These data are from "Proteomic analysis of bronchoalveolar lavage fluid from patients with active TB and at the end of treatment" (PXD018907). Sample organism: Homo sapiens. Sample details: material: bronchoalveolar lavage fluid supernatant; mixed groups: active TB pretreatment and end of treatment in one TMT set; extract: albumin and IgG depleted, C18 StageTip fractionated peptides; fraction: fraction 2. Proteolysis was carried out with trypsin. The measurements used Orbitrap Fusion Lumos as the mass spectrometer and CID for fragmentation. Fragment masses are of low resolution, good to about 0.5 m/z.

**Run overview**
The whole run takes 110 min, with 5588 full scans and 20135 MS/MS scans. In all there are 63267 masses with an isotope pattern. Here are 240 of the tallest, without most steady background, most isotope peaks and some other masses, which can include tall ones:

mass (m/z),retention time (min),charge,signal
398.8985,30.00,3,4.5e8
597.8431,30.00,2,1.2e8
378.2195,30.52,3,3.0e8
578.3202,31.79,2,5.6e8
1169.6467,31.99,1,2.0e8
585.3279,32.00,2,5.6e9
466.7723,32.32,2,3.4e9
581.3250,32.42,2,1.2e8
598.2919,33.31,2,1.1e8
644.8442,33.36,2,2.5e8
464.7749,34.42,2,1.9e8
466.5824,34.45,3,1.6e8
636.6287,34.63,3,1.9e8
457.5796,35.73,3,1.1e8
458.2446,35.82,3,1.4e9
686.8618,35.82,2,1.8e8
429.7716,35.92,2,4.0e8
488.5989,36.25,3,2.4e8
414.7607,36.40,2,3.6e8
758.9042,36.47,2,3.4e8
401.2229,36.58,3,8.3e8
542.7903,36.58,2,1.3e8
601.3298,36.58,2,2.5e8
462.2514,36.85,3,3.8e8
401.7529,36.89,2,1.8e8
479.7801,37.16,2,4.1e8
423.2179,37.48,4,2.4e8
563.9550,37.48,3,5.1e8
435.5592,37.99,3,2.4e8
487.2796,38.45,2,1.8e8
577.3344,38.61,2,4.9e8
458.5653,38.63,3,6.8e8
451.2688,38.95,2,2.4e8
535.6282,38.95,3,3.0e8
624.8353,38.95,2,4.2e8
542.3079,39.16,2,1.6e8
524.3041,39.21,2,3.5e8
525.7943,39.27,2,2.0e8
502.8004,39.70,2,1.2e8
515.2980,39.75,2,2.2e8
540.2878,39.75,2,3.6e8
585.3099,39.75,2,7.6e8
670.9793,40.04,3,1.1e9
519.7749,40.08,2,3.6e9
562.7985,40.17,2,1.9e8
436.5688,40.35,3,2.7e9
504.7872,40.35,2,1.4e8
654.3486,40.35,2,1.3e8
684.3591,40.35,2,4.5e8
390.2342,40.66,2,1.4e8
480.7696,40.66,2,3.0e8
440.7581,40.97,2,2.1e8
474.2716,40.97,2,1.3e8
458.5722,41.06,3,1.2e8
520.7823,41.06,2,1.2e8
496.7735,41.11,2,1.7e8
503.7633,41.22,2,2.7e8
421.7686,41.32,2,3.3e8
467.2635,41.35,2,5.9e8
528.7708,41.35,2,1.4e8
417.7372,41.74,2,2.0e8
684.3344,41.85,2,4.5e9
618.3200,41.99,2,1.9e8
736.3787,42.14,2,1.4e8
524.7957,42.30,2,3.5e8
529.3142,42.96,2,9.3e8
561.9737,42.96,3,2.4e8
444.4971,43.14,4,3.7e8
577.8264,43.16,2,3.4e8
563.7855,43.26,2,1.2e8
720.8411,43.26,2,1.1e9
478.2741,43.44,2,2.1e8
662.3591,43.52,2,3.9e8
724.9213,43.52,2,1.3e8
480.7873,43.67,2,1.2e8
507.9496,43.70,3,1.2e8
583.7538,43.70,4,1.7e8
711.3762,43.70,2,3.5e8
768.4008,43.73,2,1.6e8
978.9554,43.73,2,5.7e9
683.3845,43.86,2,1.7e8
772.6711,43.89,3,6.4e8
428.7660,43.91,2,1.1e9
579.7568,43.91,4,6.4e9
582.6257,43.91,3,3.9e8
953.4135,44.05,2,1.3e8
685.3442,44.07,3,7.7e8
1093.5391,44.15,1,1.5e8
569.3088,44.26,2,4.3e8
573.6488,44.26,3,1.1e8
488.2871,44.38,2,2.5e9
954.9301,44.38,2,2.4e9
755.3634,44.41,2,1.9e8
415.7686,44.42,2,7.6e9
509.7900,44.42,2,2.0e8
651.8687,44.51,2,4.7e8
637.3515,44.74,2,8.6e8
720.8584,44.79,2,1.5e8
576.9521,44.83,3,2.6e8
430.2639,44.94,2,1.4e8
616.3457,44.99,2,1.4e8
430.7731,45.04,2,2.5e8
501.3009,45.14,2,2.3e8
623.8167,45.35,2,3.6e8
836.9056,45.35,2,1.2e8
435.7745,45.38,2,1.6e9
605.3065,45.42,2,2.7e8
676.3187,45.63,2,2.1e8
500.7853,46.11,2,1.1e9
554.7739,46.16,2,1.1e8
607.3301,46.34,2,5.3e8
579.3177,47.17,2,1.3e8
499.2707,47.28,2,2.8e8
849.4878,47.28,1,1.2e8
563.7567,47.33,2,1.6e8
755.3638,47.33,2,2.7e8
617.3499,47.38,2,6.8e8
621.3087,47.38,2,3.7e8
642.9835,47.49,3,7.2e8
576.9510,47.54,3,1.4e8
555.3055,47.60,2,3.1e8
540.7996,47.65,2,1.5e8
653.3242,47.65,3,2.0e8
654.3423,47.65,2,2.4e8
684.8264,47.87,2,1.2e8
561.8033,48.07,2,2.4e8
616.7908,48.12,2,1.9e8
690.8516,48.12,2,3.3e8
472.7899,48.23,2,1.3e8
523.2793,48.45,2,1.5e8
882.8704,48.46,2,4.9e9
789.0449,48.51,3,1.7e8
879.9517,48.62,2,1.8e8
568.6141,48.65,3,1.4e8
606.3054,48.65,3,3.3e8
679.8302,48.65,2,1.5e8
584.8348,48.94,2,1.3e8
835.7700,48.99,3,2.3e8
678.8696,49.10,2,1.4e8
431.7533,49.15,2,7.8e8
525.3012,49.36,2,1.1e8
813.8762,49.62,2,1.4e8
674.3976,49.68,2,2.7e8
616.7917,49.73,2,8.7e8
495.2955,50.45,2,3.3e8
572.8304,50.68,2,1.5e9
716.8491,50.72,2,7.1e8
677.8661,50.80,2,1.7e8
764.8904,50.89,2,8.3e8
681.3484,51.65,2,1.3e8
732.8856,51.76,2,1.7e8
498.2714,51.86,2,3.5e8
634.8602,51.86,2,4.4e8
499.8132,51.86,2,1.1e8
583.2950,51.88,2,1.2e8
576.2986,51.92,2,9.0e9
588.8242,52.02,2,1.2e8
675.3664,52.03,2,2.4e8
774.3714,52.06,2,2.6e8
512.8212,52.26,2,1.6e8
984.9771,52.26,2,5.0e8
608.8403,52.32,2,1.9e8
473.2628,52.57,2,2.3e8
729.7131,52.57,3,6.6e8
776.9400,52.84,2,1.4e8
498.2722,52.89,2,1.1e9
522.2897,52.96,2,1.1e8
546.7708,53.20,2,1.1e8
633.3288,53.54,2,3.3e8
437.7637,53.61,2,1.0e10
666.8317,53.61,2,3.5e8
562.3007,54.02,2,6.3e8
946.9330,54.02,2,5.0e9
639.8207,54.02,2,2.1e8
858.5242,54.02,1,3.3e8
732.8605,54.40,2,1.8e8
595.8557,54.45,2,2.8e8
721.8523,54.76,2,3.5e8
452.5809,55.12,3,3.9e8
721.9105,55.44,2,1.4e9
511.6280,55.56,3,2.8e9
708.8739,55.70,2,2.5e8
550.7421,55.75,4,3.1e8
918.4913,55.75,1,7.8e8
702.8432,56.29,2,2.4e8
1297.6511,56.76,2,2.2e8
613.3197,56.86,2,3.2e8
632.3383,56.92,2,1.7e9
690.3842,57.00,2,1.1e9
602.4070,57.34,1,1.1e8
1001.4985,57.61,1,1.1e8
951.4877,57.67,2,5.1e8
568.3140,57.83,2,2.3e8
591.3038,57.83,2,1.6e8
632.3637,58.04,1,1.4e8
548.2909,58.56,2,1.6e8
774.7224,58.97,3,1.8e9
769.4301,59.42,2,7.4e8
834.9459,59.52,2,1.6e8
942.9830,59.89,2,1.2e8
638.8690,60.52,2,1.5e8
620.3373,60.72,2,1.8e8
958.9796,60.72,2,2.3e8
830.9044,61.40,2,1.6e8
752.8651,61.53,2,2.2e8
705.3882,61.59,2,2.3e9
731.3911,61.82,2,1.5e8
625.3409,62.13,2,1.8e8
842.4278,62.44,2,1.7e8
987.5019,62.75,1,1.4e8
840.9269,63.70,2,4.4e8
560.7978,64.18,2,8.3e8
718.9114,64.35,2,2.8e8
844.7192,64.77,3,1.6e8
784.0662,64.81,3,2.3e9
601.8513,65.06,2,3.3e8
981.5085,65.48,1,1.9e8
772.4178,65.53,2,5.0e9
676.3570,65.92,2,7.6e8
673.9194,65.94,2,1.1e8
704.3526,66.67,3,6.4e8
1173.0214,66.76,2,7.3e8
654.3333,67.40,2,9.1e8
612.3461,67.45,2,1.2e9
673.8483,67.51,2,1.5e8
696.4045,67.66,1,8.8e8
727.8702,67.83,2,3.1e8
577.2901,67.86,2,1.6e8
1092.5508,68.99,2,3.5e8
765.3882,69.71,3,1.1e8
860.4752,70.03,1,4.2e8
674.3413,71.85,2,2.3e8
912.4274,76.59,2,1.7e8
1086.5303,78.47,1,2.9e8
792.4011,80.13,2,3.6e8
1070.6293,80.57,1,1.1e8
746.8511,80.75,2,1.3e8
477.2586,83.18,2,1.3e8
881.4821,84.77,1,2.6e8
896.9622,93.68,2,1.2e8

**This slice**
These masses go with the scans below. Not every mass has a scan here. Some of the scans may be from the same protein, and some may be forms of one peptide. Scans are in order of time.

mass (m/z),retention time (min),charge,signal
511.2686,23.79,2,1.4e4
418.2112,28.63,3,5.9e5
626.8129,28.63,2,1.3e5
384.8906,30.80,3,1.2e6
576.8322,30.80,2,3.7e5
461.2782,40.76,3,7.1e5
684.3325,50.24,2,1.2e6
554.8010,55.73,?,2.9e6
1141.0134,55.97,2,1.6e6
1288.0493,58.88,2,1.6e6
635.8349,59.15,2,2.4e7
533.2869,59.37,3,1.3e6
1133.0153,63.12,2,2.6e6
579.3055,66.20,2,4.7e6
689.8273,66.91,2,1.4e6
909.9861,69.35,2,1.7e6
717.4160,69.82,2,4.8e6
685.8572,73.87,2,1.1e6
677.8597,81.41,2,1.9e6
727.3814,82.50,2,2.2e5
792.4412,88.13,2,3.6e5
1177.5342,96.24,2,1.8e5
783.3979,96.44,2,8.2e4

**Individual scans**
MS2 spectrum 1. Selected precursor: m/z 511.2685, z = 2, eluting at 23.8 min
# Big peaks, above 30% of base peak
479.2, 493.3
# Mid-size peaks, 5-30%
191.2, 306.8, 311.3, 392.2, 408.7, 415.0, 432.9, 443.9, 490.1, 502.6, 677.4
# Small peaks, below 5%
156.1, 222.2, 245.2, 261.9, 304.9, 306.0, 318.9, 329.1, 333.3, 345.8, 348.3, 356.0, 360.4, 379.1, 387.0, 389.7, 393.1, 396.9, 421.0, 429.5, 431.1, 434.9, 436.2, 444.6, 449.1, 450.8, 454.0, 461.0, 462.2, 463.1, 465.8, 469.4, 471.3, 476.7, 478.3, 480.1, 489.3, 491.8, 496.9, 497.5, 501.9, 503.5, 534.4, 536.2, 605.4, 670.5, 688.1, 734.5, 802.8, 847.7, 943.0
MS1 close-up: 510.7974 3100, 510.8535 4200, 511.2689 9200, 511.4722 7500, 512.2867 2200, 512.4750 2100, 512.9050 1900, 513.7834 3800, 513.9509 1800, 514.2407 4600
Sequences that fit: unassigned

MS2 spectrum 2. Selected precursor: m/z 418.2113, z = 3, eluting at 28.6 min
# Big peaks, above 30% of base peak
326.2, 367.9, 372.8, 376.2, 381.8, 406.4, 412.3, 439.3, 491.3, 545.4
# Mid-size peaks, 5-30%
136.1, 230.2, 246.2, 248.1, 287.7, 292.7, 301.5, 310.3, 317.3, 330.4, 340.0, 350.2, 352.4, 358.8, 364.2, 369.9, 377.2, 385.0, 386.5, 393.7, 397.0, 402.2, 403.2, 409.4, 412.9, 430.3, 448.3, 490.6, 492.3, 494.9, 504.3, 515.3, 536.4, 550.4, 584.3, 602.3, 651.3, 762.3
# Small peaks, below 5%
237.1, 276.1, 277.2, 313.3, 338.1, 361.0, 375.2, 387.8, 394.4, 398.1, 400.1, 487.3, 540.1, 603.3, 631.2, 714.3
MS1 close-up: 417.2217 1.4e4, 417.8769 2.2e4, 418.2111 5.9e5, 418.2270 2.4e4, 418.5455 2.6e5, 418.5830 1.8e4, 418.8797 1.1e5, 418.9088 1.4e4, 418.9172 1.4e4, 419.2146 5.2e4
Sequences that fit: {"YTHLSC[Carbamidomethyl]DK[TMT6plex]": 0.99}
Source protein: Complement factor I (CFI, P05156)
Fragment ions:
136.1: immonium Y
237.1: a_2
246.2: y_2++
301.5: b_5++
326.2: y_3++
364.2: y_7+++
369.9: y_4++
372.8: b_6-H2O++
376.2: y_1
377.2: y_1 isotope
381.8: b_6++
402.2: b_3
412.3: prec-H2O+++
430.3: b_7-H2O++
439.3: b_7++
491.3: y_2
492.3: y_2 isotope
494.9: y_6++
515.3: b_4
536.4: y_7-H2O++
545.4: y_7++
584.3: b_5-H2O
602.3: b_5
603.3: b_5 isotope
651.3: y_3
762.3: b_6

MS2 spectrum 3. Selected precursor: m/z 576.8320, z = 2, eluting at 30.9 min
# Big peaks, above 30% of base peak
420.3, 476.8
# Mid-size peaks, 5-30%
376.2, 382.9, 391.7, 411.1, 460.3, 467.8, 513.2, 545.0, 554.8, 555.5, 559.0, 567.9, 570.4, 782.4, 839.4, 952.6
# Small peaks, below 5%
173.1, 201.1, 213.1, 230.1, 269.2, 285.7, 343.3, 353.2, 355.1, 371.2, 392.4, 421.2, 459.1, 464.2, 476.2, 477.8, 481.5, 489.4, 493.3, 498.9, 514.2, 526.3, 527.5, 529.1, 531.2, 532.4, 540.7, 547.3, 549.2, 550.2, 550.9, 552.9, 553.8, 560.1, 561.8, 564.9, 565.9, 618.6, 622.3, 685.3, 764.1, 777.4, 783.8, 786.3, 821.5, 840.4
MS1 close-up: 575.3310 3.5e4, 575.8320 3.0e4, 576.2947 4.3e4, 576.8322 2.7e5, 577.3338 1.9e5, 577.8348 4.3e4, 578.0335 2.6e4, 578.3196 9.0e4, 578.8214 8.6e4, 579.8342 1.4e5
Sequences that fit: {"TVIGPDGHK[TMT6plex]": 0.99}
Source protein: Fibrinogen alpha chain (FGA, P02671)
Fragment ions:
173.1: a_2
201.1: b_2
376.2: y_1
391.7: y_5++
420.3: y_6++
467.8: y_7-H2O++
476.8: y_7++
513.2: y_2
514.2: y_2 isotope
526.3: y_8++
567.9: prec-H2O++
570.4: y_3
685.3: y_4
777.4: b_8
782.4: y_5
839.4: y_6
840.4: y_6 isotope
952.6: y_7

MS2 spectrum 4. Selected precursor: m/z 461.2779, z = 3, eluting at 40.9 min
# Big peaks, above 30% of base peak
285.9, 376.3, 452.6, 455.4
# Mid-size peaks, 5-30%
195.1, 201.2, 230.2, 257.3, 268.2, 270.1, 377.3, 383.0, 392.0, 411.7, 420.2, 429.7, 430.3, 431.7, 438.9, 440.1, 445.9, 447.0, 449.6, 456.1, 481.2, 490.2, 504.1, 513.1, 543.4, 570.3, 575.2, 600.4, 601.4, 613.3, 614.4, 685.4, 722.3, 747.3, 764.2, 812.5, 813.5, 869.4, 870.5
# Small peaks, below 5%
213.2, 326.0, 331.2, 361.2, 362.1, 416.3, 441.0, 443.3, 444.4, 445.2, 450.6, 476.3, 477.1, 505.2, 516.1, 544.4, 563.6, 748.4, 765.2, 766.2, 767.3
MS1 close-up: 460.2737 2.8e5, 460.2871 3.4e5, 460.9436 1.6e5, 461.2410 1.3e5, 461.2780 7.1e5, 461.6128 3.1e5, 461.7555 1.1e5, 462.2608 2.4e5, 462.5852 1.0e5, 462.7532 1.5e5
Relative to scan 3, the neutral mass is about 229.16 Da heavier. Recurring here: scan 3's y_1, y_3, y_4, y_5++ and y_6++. Shifted by that mass: that scan's b_2 to 430.3.
Sequences that fit: {"[TMT6plex]-TVIGPDGHK[TMT6plex]": 0.99}
Source protein: Fibrinogen alpha chain (FGA, P02671)
Fragment ions:
257.3: y_2++
285.9: y_3++
331.2: b_1
376.3: y_1
377.3: y_1 isotope
392.0: y_5++
420.2: y_6++
430.3: b_2
455.4: prec-H2O+++
504.1: b_8++
543.4: b_3
544.4: b_3 isotope
570.3: y_3
600.4: b_4
601.4: b_4 isotope
685.4: y_4
812.5: b_6
813.5: b_6 isotope
869.4: b_7

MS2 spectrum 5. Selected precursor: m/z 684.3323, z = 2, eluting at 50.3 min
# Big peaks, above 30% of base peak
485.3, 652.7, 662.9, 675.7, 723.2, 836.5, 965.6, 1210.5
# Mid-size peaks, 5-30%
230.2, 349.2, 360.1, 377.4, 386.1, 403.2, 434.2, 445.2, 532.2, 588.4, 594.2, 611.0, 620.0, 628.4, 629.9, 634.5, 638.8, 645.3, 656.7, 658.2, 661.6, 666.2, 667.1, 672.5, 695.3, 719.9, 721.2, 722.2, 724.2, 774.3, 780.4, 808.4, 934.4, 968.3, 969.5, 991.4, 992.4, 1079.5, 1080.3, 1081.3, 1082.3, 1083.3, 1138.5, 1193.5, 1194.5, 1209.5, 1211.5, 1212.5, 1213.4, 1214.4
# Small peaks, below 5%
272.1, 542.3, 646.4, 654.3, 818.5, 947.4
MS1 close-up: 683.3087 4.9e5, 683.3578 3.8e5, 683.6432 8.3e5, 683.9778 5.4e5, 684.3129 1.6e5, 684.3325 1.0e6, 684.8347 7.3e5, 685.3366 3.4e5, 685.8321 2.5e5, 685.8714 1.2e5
Sequences that fit: {"[TMT6plex]-FGC[Carbamidomethyl]EIENNR": 0.99}
Source protein: Zinc-alpha-2-glycoprotein (AZGP1, P25311)
Fragment ions:
272.1: y_2-NH3
349.2: a_1
377.4: b_1
386.1: y_3-NH3
403.2: y_3
434.2: b_2
532.2: y_4
594.2: b_3
645.3: y_5
646.4: y_5 isotope
675.7: prec-H2O++
695.3: a_4
723.2: b_4
724.2: b_4 isotope
774.3: y_6
808.4: a_5
818.5: b_5-H2O
836.5: b_5
934.4: y_7
947.4: b_6-H2O
965.6: b_6
991.4: y_8
992.4: y_8 isotope
1079.5: b_7
1080.3: b_7 isotope
1193.5: b_8
1194.5: b_8 isotope

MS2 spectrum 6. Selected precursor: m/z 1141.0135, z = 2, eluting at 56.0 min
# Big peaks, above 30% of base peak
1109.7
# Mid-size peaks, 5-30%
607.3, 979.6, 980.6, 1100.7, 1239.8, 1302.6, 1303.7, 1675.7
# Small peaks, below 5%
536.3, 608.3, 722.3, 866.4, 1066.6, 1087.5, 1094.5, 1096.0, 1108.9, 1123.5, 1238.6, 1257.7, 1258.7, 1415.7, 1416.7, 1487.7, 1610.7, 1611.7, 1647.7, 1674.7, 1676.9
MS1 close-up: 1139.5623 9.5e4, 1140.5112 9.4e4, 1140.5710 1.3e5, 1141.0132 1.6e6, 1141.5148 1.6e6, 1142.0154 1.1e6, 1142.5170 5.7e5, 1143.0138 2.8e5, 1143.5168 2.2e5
Sequences that fit: {"[TMT6plex]-EM[Oxidation]EC[Carbamidomethyl]AGTYDGSIDAC[Carbamidomethyl]K[TMT6plex]": 0.90}
Source protein: Complement factor I (CFI, P05156)
Fragment ions:
536.3: y_2
607.3: y_3 or a_3
722.3: y_4
979.6: y_7
1239.8: y_9-H2O
1302.6: b_9
1674.7: b_13

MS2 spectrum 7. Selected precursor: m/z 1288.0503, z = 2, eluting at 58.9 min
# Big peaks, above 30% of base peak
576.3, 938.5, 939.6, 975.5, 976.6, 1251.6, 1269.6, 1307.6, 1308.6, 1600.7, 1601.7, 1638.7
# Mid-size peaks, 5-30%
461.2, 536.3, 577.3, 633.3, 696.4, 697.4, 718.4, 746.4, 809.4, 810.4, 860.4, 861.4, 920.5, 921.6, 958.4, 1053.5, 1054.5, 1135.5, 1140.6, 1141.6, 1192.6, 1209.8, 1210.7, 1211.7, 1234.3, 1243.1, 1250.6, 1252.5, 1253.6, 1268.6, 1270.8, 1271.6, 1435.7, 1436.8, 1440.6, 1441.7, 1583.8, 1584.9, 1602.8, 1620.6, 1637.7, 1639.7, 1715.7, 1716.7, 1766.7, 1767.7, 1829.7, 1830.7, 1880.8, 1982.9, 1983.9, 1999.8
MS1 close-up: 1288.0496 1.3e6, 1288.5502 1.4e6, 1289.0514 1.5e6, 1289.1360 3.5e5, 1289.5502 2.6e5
Sequences that fit: {"[TMT6plex]-AC[Carbamidomethyl]DGINDC[Carbamidomethyl]GDQSDELC[Carbamidomethyl]C[Carbamidomethyl]K[TMT6plex]": 0.99}
Source protein: Complement factor I (CFI, P05156)
Fragment ions:
461.2: b_2
536.3: y_2
576.3: b_3
577.3: b_3 isotope
633.3: b_4
696.4: y_3
697.4: y_3 isotope
718.4: a_5
746.4: b_5
809.4: y_4
810.4: y_4 isotope
860.4: b_6
920.5: y_5-H2O
921.6: y_5-H2O isotope
938.5: y_5
939.6: y_5 isotope
958.4: b_7-NH3
975.5: b_7
976.6: b_7 isotope
1053.5: y_6
1135.5: b_8
1140.6: y_7
1192.6: b_9
1250.6: y_8-H2O
1251.6: y_8-NH3
1252.5: y_8-NH3 isotope
1268.6: y_8
1307.6: b_10
1435.7: b_11
1440.6: y_10
1441.7: y_10 isotope
1600.7: y_11
1620.6: b_13-NH3
1637.7: b_13
1715.7: y_12
1766.7: b_14
1829.7: y_13
1982.9: y_15-NH3
1999.8: y_15

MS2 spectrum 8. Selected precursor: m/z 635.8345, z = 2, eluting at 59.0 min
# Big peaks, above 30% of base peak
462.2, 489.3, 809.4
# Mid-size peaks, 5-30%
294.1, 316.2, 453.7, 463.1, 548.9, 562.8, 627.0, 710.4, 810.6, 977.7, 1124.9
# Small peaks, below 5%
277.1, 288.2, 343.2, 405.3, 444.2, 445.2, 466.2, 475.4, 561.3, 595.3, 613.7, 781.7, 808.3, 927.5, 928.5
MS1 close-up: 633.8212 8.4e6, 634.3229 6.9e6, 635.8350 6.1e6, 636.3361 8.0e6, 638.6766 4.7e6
Sequences that fit: {"[TMT6plex]-HVEDVPAFQ": 0.99}
Source protein: Zinc-alpha-2-glycoprotein (AZGP1, P25311)
Fragment ions:
277.1: y_2-NH3
294.1: y_2
405.3: b_5++
444.2: y_4-H2O
453.7: b_6++
462.2: y_4
463.1: y_4 isotope
489.3: b_7++
561.3: y_5
562.8: b_8++
595.3: b_3
627.0: prec-H2O++
710.4: b_4
809.4: b_5
810.6: b_5 isotope
977.7: b_7

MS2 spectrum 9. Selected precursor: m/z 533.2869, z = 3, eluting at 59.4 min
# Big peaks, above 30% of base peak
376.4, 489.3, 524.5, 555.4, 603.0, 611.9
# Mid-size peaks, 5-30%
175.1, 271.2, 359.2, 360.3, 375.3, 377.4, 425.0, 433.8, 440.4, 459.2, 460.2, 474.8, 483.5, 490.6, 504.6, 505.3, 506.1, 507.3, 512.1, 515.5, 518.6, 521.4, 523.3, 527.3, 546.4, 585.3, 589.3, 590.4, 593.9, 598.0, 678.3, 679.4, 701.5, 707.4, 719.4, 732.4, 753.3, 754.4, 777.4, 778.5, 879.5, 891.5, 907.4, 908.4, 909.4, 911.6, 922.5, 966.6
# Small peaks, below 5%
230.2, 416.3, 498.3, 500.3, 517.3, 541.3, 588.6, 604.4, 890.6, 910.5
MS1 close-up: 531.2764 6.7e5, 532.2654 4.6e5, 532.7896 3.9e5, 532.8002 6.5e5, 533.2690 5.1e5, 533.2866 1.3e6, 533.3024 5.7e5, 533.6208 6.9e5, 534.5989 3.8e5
Sequences that fit: {"AREDIFM[Oxidation]ETLK[TMT6plex]": 0.99}
Source protein: Zinc-alpha-2-glycoprotein (AZGP1, P25311)
Fragment ions:
359.2: y_1-NH3
376.4: y_1
377.4: y_1 isotope
425.0: y_5-H2O++
433.8: y_5++
440.4: b_7++
489.3: y_2
504.6: b_8++
527.3: prec-H2O+++
546.4: b_9-H2O++
555.4: b_9++
585.3: b_5
590.4: y_3
603.0: b_10-H2O++
611.9: b_10++
701.5: y_4-H2O
719.4: y_4
732.4: b_6
879.5: b_7

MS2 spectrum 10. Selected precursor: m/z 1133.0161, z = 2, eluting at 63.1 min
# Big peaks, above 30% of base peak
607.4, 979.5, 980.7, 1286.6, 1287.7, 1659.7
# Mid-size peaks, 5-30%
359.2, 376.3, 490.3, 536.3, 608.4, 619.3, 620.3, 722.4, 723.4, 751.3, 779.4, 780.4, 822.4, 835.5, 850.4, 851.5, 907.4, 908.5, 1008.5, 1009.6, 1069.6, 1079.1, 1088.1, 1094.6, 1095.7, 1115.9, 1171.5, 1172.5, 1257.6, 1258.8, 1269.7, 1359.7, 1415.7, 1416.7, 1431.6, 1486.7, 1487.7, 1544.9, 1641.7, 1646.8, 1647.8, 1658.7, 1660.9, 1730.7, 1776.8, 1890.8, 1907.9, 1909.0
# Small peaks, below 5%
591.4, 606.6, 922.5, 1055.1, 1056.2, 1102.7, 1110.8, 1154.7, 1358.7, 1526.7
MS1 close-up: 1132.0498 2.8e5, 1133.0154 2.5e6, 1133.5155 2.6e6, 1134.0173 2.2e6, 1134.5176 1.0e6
Against scan 6, this peptide measures about 15.99 Da lighter. The peaks in common include that scan's y_2, y_4 and y_7. Shifted by that mass: that scan's b_9 to 1286.6, b_13 to 1658.7.
Sequences that fit: {"[TMT6plex]-EMEC[Carbamidomethyl]AGTYDGSIDAC[Carbamidomethyl]K[TMT6plex]": 0.99}
Source protein: Complement factor I (CFI, P05156)
Fragment ions:
359.2: b_1
376.3: y_1
490.3: b_2
536.3: y_2
591.4: a_3
607.4: y_3
608.4: y_3 isotope
619.3: b_3
620.3: b_3 isotope
722.4: y_4
723.4: y_4 isotope
751.3: a_4
779.4: b_4
780.4: b_4 isotope
822.4: a_5
835.5: y_5
850.4: b_5
851.5: b_5 isotope
907.4: b_6
922.5: y_6
979.5: y_7
1008.5: b_7
1094.6: y_8
1171.5: b_8
1257.6: y_9
1286.6: b_9
1358.7: y_10
1415.7: y_11
1486.7: y_12
1526.7: b_12-NH3
1641.7: b_13-NH3
1646.8: y_13
1658.7: b_13

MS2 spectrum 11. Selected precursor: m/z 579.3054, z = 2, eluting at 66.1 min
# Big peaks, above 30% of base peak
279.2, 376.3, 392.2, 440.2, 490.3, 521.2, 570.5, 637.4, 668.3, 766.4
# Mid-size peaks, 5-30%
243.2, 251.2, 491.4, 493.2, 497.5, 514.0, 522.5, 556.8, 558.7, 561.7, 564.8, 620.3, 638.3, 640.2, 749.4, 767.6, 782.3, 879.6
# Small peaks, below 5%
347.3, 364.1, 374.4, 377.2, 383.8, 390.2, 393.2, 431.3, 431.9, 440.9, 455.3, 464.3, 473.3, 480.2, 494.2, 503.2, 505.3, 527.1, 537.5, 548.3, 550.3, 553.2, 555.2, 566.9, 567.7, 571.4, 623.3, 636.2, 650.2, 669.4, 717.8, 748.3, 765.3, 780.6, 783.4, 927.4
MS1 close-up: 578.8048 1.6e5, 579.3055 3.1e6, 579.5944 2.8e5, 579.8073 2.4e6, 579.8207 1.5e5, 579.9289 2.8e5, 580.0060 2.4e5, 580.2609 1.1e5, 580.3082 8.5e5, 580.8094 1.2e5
Sequences that fit: {"DYIEFNK[TMT6plex]": 0.98}
Source protein: Zinc-alpha-2-glycoprotein (AZGP1, P25311)
Fragment ions:
251.2: a_2
279.2: b_2
364.1: a_3
376.3: y_1
377.2: y_1 isotope
392.2: b_3
393.2: b_3 isotope
440.2: y_5++
473.3: y_2-NH3
490.3: y_2
491.4: y_2 isotope
493.2: a_4
503.2: b_4-H2O
521.2: b_4
570.5: prec-H2O++
620.3: y_3-NH3
637.4: y_3
638.3: y_3 isotope
640.2: a_5
650.2: b_5-H2O
668.3: b_5
669.4: b_5 isotope
748.3: y_4-H2O
749.4: y_4-NH3
765.3: b_6-NH3
766.4: y_4
767.6: y_4 isotope
782.3: b_6
783.4: b_6 isotope
879.6: y_5

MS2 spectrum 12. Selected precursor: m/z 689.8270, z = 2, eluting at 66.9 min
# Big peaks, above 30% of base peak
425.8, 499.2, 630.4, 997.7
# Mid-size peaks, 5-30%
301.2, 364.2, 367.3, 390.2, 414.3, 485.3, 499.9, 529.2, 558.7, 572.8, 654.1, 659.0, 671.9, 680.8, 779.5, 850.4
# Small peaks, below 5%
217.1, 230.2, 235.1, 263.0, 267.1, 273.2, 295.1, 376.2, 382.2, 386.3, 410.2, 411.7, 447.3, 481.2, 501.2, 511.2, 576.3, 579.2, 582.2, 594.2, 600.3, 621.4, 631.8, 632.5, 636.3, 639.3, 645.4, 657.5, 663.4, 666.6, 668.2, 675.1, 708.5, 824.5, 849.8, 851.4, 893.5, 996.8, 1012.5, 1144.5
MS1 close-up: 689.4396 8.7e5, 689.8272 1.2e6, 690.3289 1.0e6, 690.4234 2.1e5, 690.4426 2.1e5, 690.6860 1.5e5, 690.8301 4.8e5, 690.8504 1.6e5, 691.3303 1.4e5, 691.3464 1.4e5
Sequences that fit: {"[TMT6plex]-HPDEAAFFDT": 0.99}
Source protein: Fibrinogen alpha chain (FGA, P02671)
Fragment ions:
217.1: y_2-H2O
235.1: y_2
364.2: y_3-H2O
367.3: b_1
382.2: y_3
390.2: b_5++
425.8: b_6++
499.2: b_7++
511.2: y_4-H2O
529.2: y_4
572.8: b_8++
579.2: b_3
582.2: y_5-H2O
630.4: b_9++
680.8: prec-H2O++
779.5: b_5
850.4: b_6
851.4: b_6 isotope
1012.5: y_9
1144.5: b_8

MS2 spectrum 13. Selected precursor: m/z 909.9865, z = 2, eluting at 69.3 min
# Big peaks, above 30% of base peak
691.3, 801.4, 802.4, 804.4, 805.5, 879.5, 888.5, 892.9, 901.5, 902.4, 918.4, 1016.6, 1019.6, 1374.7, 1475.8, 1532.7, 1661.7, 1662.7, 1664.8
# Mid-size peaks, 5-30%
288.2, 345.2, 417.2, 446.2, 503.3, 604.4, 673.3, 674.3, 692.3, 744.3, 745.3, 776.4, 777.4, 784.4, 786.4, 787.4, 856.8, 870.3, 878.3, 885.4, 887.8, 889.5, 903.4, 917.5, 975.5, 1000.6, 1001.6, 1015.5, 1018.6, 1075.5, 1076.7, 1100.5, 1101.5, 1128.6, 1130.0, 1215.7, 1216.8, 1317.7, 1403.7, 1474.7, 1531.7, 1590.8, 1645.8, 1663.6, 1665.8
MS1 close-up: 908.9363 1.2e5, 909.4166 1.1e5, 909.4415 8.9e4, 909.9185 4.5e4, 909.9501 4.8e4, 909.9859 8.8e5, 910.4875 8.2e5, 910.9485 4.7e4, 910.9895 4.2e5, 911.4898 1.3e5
Sequences that fit: {"[TMT6plex]-DTGTSLITGPTEEIR": 0.99}
Source protein: Napsin-A (NAPSA, O96009)
Fragment ions:
288.2: y_2
345.2: b_1
417.2: y_3
446.2: b_2
503.3: b_3
604.4: b_4
673.3: b_5-H2O
691.3: b_5
744.3: y_6
776.4: a_6
784.4: y_7-NH3
786.4: b_6-H2O
801.4: y_7
804.4: b_6
885.4: y_8-NH3
902.4: y_8
903.4: y_8 isotope
917.5: b_7
1000.6: b_8-H2O
1015.5: y_9
1018.6: b_8
1075.5: b_9
1128.6: y_10
1215.7: y_11
1474.7: y_14
1531.7: b_13

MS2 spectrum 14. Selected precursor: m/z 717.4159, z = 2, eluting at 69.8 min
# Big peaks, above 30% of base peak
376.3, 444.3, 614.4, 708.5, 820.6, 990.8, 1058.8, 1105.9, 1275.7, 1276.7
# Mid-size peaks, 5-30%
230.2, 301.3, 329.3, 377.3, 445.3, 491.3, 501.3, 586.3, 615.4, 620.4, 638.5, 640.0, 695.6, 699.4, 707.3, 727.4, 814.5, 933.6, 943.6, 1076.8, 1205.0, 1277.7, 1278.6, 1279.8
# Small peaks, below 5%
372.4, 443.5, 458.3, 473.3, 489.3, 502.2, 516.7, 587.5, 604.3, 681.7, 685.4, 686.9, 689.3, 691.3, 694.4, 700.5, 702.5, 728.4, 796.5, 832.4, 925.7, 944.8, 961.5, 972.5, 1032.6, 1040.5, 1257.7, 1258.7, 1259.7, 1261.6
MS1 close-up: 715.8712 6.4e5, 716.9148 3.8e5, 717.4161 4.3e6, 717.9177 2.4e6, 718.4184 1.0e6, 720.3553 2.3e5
Sequences that fit: {"[TMT6plex]-VDGILSEDK[TMT6plex]": 0.99}
Source protein: Napsin-A (NAPSA, O96009)
Fragment ions:
301.3: a_1
329.3: b_1
376.3: y_1
377.3: y_1 isotope
444.3: b_2
445.3: b_2 isotope
491.3: y_2
501.3: b_3
502.2: b_3 isotope
586.3: a_4
614.4: b_4
615.4: b_4 isotope
620.4: y_3
699.4: a_5
707.3: y_4
708.5: prec-H2O++
727.4: b_5
728.4: b_5 isotope
796.5: b_6-H2O
814.5: b_6
820.6: y_5
925.7: b_7-H2O
933.6: y_6
943.6: b_7
972.5: y_7-H2O
990.8: y_7
1040.5: b_8-H2O
1058.8: b_8
1105.9: y_8

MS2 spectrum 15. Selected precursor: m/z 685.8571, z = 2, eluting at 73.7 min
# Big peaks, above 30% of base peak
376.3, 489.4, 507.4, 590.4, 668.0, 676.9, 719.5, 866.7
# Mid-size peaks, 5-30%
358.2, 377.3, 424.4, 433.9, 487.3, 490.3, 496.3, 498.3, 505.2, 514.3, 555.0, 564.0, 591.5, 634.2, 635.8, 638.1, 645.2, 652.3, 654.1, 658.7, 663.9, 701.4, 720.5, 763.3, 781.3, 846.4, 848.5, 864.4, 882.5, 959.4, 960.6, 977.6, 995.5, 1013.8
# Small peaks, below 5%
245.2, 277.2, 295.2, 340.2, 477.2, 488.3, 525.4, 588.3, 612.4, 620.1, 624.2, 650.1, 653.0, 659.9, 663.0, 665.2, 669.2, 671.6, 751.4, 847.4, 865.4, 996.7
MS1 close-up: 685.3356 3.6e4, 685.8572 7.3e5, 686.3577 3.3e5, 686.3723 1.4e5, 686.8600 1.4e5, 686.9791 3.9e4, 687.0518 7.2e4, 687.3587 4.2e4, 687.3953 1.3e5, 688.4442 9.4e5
Against scan 9, this peptide measures about 227.14 Da lighter. Recurring here: scan 9's y_1, y_2, y_3, y_4 and y_5++. Shifted by that mass: that scan's b_5 to 358.2 (b_3 here), b_6 to 505.2 (b_4 here), b_7 to 652.3 (b_5 here).
Sequences that fit: {"EDIFM[Oxidation]ETLK[TMT6plex]": 0.99}
Source protein: Zinc-alpha-2-glycoprotein (AZGP1, P25311)
Fragment ions:
245.2: b_2
340.2: b_3-H2O
358.2: b_3
376.3: y_1
377.3: y_1 isotope
433.9: y_5++
487.3: b_4-H2O
488.3: b_4-H2O isotope
489.4: y_2
490.3: y_2 isotope
505.2: b_4
507.4: y_6++
564.0: y_7++
590.4: y_3
591.5: y_3 isotope
634.2: b_5-H2O
652.3: b_5
676.9: prec-H2O++
701.4: y_4-H2O
719.5: y_4
720.5: y_4 isotope
763.3: b_6-H2O
781.3: b_6
848.5: y_5-H2O
864.4: b_7-H2O
865.4: b_7-H2O isotope
866.7: y_5
882.5: b_7
995.5: b_8 or y_6-H2O

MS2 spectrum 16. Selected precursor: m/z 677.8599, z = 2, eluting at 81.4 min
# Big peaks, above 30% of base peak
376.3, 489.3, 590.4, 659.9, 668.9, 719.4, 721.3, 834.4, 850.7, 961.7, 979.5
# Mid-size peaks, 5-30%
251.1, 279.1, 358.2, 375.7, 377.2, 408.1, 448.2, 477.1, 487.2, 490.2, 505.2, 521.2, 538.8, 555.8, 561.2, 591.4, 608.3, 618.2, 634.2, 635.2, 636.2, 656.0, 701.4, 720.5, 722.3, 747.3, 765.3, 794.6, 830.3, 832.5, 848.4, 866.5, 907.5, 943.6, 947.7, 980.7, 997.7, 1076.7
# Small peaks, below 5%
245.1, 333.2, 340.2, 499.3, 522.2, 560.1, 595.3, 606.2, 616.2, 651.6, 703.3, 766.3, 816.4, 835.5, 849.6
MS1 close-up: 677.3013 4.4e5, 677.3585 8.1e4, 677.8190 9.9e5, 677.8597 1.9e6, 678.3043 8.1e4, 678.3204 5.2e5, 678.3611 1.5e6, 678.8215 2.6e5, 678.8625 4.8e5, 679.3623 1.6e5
Compared with scan 15, this peptide measures about 15.99 Da lighter. The peaks in common include that scan's b_2, b_3, b_4, y_1, y_2, y_3 and y_4. Moved by the same mass, divided by the ion's charge: that scan's b_5 to 636.2, b_6 to 765.3, y_6++ to 499.3, y_7++ to 555.8.
Sequences that fit: {"EDIFMETLK[TMT6plex]": 0.99}
Source protein: Zinc-alpha-2-glycoprotein (AZGP1, P25311)
Fragment ions:
245.1: b_2
340.2: b_3-H2O
358.2: b_3
376.3: y_1
377.2: y_1 isotope
487.2: b_4-H2O
489.3: y_2
490.2: y_2 isotope
499.3: y_6++
505.2: b_4
555.8: y_7++
590.4: y_3
591.4: y_3 isotope
608.3: a_5
618.2: b_5-H2O
636.2: b_5
668.9: prec-H2O++
701.4: y_4-H2O
719.4: y_4
720.5: y_4 isotope
747.3: b_6-H2O
765.3: b_6
766.3: b_6 isotope
832.5: y_5-H2O
848.4: b_7-H2O
979.5: b_8
980.7: b_8 isotope

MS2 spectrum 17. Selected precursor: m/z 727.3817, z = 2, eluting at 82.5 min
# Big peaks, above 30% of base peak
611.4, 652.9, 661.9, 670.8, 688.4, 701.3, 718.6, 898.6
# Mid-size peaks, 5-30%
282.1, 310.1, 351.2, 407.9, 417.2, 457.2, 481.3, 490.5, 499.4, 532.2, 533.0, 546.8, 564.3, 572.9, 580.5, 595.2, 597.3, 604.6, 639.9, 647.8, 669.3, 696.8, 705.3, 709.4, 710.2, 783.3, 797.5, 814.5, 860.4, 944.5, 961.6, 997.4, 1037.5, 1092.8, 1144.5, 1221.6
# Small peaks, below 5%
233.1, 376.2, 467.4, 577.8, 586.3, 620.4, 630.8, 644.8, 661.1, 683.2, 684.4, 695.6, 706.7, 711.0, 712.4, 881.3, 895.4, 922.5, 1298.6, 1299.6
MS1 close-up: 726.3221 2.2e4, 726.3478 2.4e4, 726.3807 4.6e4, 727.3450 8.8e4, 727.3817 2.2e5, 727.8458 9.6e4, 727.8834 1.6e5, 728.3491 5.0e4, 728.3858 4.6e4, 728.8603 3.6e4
Sequences that fit: {"[TMT6plex]-AREDIFMETL": 0.99}
Source protein: Zinc-alpha-2-glycoprotein (AZGP1, P25311)
Fragment ions:
233.1: y_2
457.2: b_2
481.3: b_6++
546.8: b_7++
586.3: b_3
611.4: b_8++
661.9: b_9++
683.2: b_4-H2O
684.4: b_4-NH3
701.3: b_4
718.6: prec-H2O++
797.5: b_5-NH3
814.5: b_5
944.5: b_6-NH3
961.6: b_6
997.4: y_8
1221.6: b_8

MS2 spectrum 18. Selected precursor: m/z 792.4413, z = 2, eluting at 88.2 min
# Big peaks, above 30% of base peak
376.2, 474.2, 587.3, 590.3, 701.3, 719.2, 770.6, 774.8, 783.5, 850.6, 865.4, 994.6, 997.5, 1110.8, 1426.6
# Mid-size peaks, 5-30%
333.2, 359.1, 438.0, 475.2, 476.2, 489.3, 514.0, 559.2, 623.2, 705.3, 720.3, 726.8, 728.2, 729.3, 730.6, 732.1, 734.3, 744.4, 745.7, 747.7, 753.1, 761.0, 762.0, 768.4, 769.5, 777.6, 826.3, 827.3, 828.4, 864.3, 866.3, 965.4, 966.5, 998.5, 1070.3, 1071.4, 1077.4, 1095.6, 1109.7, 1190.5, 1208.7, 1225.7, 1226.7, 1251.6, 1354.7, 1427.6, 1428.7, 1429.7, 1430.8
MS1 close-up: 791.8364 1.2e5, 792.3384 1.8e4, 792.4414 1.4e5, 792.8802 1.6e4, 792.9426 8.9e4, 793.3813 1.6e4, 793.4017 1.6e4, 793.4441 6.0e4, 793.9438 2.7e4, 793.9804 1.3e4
Compared with scan 16, the neutral mass is about 229.16 Da heavier. Recurring here: scan 16's y_1, y_2, y_3 and y_4. Shifted by that mass: that scan's b_2 to 474.2, b_3 to 587.3, b_4 to 734.3, b_5 to 865.4, b_6 to 994.6.
Sequences that fit: {"[TMT6plex]-EDIFMETLK[TMT6plex]": 0.99}
Source protein: Zinc-alpha-2-glycoprotein (AZGP1, P25311)
Fragment ions:
359.1: b_1
376.2: y_1
474.2: b_2
475.2: b_2 isotope
489.3: y_2
559.2: a_3
587.3: b_3
590.3: y_3
719.2: y_4
720.3: y_4 isotope
734.3: b_4
783.5: prec-H2O++
850.6: y_5
865.4: b_5
866.3: b_5 isotope
994.6: b_6
997.5: y_6
998.5: y_6 isotope
1077.4: b_7-H2O
1095.6: b_7
1190.5: b_8-H2O
1225.7: y_8
1226.7: y_8 isotope

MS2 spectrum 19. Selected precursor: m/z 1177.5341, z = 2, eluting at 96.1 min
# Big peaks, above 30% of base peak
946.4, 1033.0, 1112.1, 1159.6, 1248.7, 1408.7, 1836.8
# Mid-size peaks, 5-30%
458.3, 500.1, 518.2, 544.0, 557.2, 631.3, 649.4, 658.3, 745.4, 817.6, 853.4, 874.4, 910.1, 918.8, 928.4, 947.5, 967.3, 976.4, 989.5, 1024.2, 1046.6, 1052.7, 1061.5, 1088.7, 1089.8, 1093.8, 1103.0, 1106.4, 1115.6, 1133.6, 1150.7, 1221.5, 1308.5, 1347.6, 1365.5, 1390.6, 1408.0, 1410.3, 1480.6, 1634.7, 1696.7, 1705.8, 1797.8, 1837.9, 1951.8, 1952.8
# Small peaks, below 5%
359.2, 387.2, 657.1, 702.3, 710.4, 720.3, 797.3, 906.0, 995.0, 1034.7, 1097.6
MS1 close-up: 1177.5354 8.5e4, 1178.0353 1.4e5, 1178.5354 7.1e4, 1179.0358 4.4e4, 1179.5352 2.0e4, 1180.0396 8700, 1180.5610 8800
Sequences that fit: {"[TMT6plex]-EVVTSEDGSDC[Carbamidomethyl]PEAMDLGTL": 0.99}
Source protein: Fibrinogen alpha chain (FGA, P02671)
Fragment ions:
359.2: b_1
458.3: b_2
518.2: y_5
557.2: b_3
631.3: y_6-H2O
649.4: y_6
658.3: b_4
702.3: y_7-H2O
720.3: y_7
745.4: b_5
874.4: b_6
928.4: y_9-H2O
946.4: y_9
947.5: y_9 isotope
989.5: b_7
1046.6: b_8
1106.4: y_10
1115.6: b_9-H2O
1133.6: b_9
1221.5: y_11
1248.7: b_10
1308.5: y_12
1347.6: y_13-H2O
1365.5: y_13
1390.6: b_11-H2O
1408.7: b_11
1480.6: y_14
1634.7: b_13
1696.7: y_16
1705.8: b_14
1797.8: y_17
1836.8: b_15
1837.9: b_15 isotope
1951.8: b_16
1952.8: b_16 isotope

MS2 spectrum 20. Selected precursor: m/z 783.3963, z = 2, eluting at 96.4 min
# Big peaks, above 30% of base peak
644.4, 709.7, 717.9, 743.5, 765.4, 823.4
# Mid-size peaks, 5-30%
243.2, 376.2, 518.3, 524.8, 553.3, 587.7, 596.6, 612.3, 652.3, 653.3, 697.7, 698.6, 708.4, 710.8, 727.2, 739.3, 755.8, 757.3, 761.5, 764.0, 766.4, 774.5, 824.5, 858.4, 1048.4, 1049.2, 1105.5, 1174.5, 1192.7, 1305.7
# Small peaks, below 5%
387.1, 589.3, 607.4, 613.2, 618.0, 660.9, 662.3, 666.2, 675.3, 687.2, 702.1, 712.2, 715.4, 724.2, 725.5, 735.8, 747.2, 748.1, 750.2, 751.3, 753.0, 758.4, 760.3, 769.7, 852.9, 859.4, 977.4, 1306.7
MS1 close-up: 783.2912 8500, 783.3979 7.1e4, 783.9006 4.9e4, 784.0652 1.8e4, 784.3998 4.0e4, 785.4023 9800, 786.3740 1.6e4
Sequences that fit: {"[TMT6plex]-SYDLDPGAGSLEI": 0.99}
Source protein: Apolipoprotein F (APOF, Q13790)
Fragment ions:
243.2: y_2-H2O
518.3: y_5
589.3: y_6
708.4: b_4
725.5: y_8-H2O
743.5: y_8
774.5: prec-H2O++
823.4: b_5
824.5: b_5 isotope
858.4: y_9
859.4: y_9 isotope
977.4: b_7
1048.4: b_8
1105.5: b_9
1174.5: b_10-H2O
1192.7: b_10
1305.7: b_11
1306.7: b_11 isotope

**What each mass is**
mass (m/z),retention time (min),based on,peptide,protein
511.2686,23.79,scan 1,unknown,-
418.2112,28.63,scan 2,YTHLSC[Carbamidomethyl]DK[TMT6plex],CFI
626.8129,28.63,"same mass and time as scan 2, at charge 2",YTHLSC[Carbamidomethyl]DK[TMT6plex],CFI
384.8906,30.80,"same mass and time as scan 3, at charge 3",TVIGPDGHK[TMT6plex],FGA
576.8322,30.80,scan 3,TVIGPDGHK[TMT6plex],FGA
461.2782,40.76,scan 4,[TMT6plex]-TVIGPDGHK[TMT6plex],FGA
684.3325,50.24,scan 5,[TMT6plex]-FGC[Carbamidomethyl]EIENNR,AZGP1
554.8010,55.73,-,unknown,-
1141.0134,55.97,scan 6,[TMT6plex]-EM[Oxidation]EC[Carbamidomethyl]AGTYDGSIDAC[Carbamidomethyl]K[TMT6plex],CFI
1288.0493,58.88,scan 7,[TMT6plex]-AC[Carbamidomethyl]DGINDC[Carbamidomethyl]GDQSDELC[Carbamidomethyl]C[Carbamidomethyl]K[TMT6plex],CFI
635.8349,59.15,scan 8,[TMT6plex]-HVEDVPAFQ,AZGP1
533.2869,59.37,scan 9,AREDIFM[Oxidation]ETLK[TMT6plex],AZGP1
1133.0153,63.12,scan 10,[TMT6plex]-EMEC[Carbamidomethyl]AGTYDGSIDAC[Carbamidomethyl]K[TMT6plex],CFI
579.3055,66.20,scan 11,DYIEFNK[TMT6plex],AZGP1
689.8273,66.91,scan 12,[TMT6plex]-HPDEAAFFDT,FGA
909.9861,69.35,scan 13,[TMT6plex]-DTGTSLITGPTEEIR,NAPSA
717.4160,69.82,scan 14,[TMT6plex]-VDGILSEDK[TMT6plex],NAPSA
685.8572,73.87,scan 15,EDIFM[Oxidation]ETLK[TMT6plex],AZGP1
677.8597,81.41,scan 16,EDIFMETLK[TMT6plex],AZGP1
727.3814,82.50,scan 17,[TMT6plex]-AREDIFMETL,AZGP1
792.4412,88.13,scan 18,[TMT6plex]-EDIFMETLK[TMT6plex],AZGP1
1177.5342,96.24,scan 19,[TMT6plex]-EVVTSEDGSDC[Carbamidomethyl]PEAMDLGTL,FGA
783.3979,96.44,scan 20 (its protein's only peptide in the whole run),[TMT6plex]-SYDLDPGAGSLEI,APOF (rests on one peptide)

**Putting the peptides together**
- Scans 2, 6, 7 and 10: 3 peptides of Complement factor I (CFI, P05156). These scans cover residues 38-45, 240-257 and 507-522 of its 583 residues.
- Scans 3, 4, 12 and 19: 3 peptides of Fibrinogen alpha chain (FGA, P02671). These scans cover residues 468-476, 481-500 and 513-522 of its 866 residues.
- Scans 5, 8, 9, 11, 15, 16, 17 and 18: 6 peptides of Zinc-alpha-2-glycoprotein (AZGP1, P25311). These scans cover residues 40-48, 92-102, 121-129 and 143-149 of its 298 residues.
- Scans 13 and 14: 2 peptides of Napsin-A (NAPSA, O96009). These scans cover residues 146-154 and 283-297 of its 420 residues.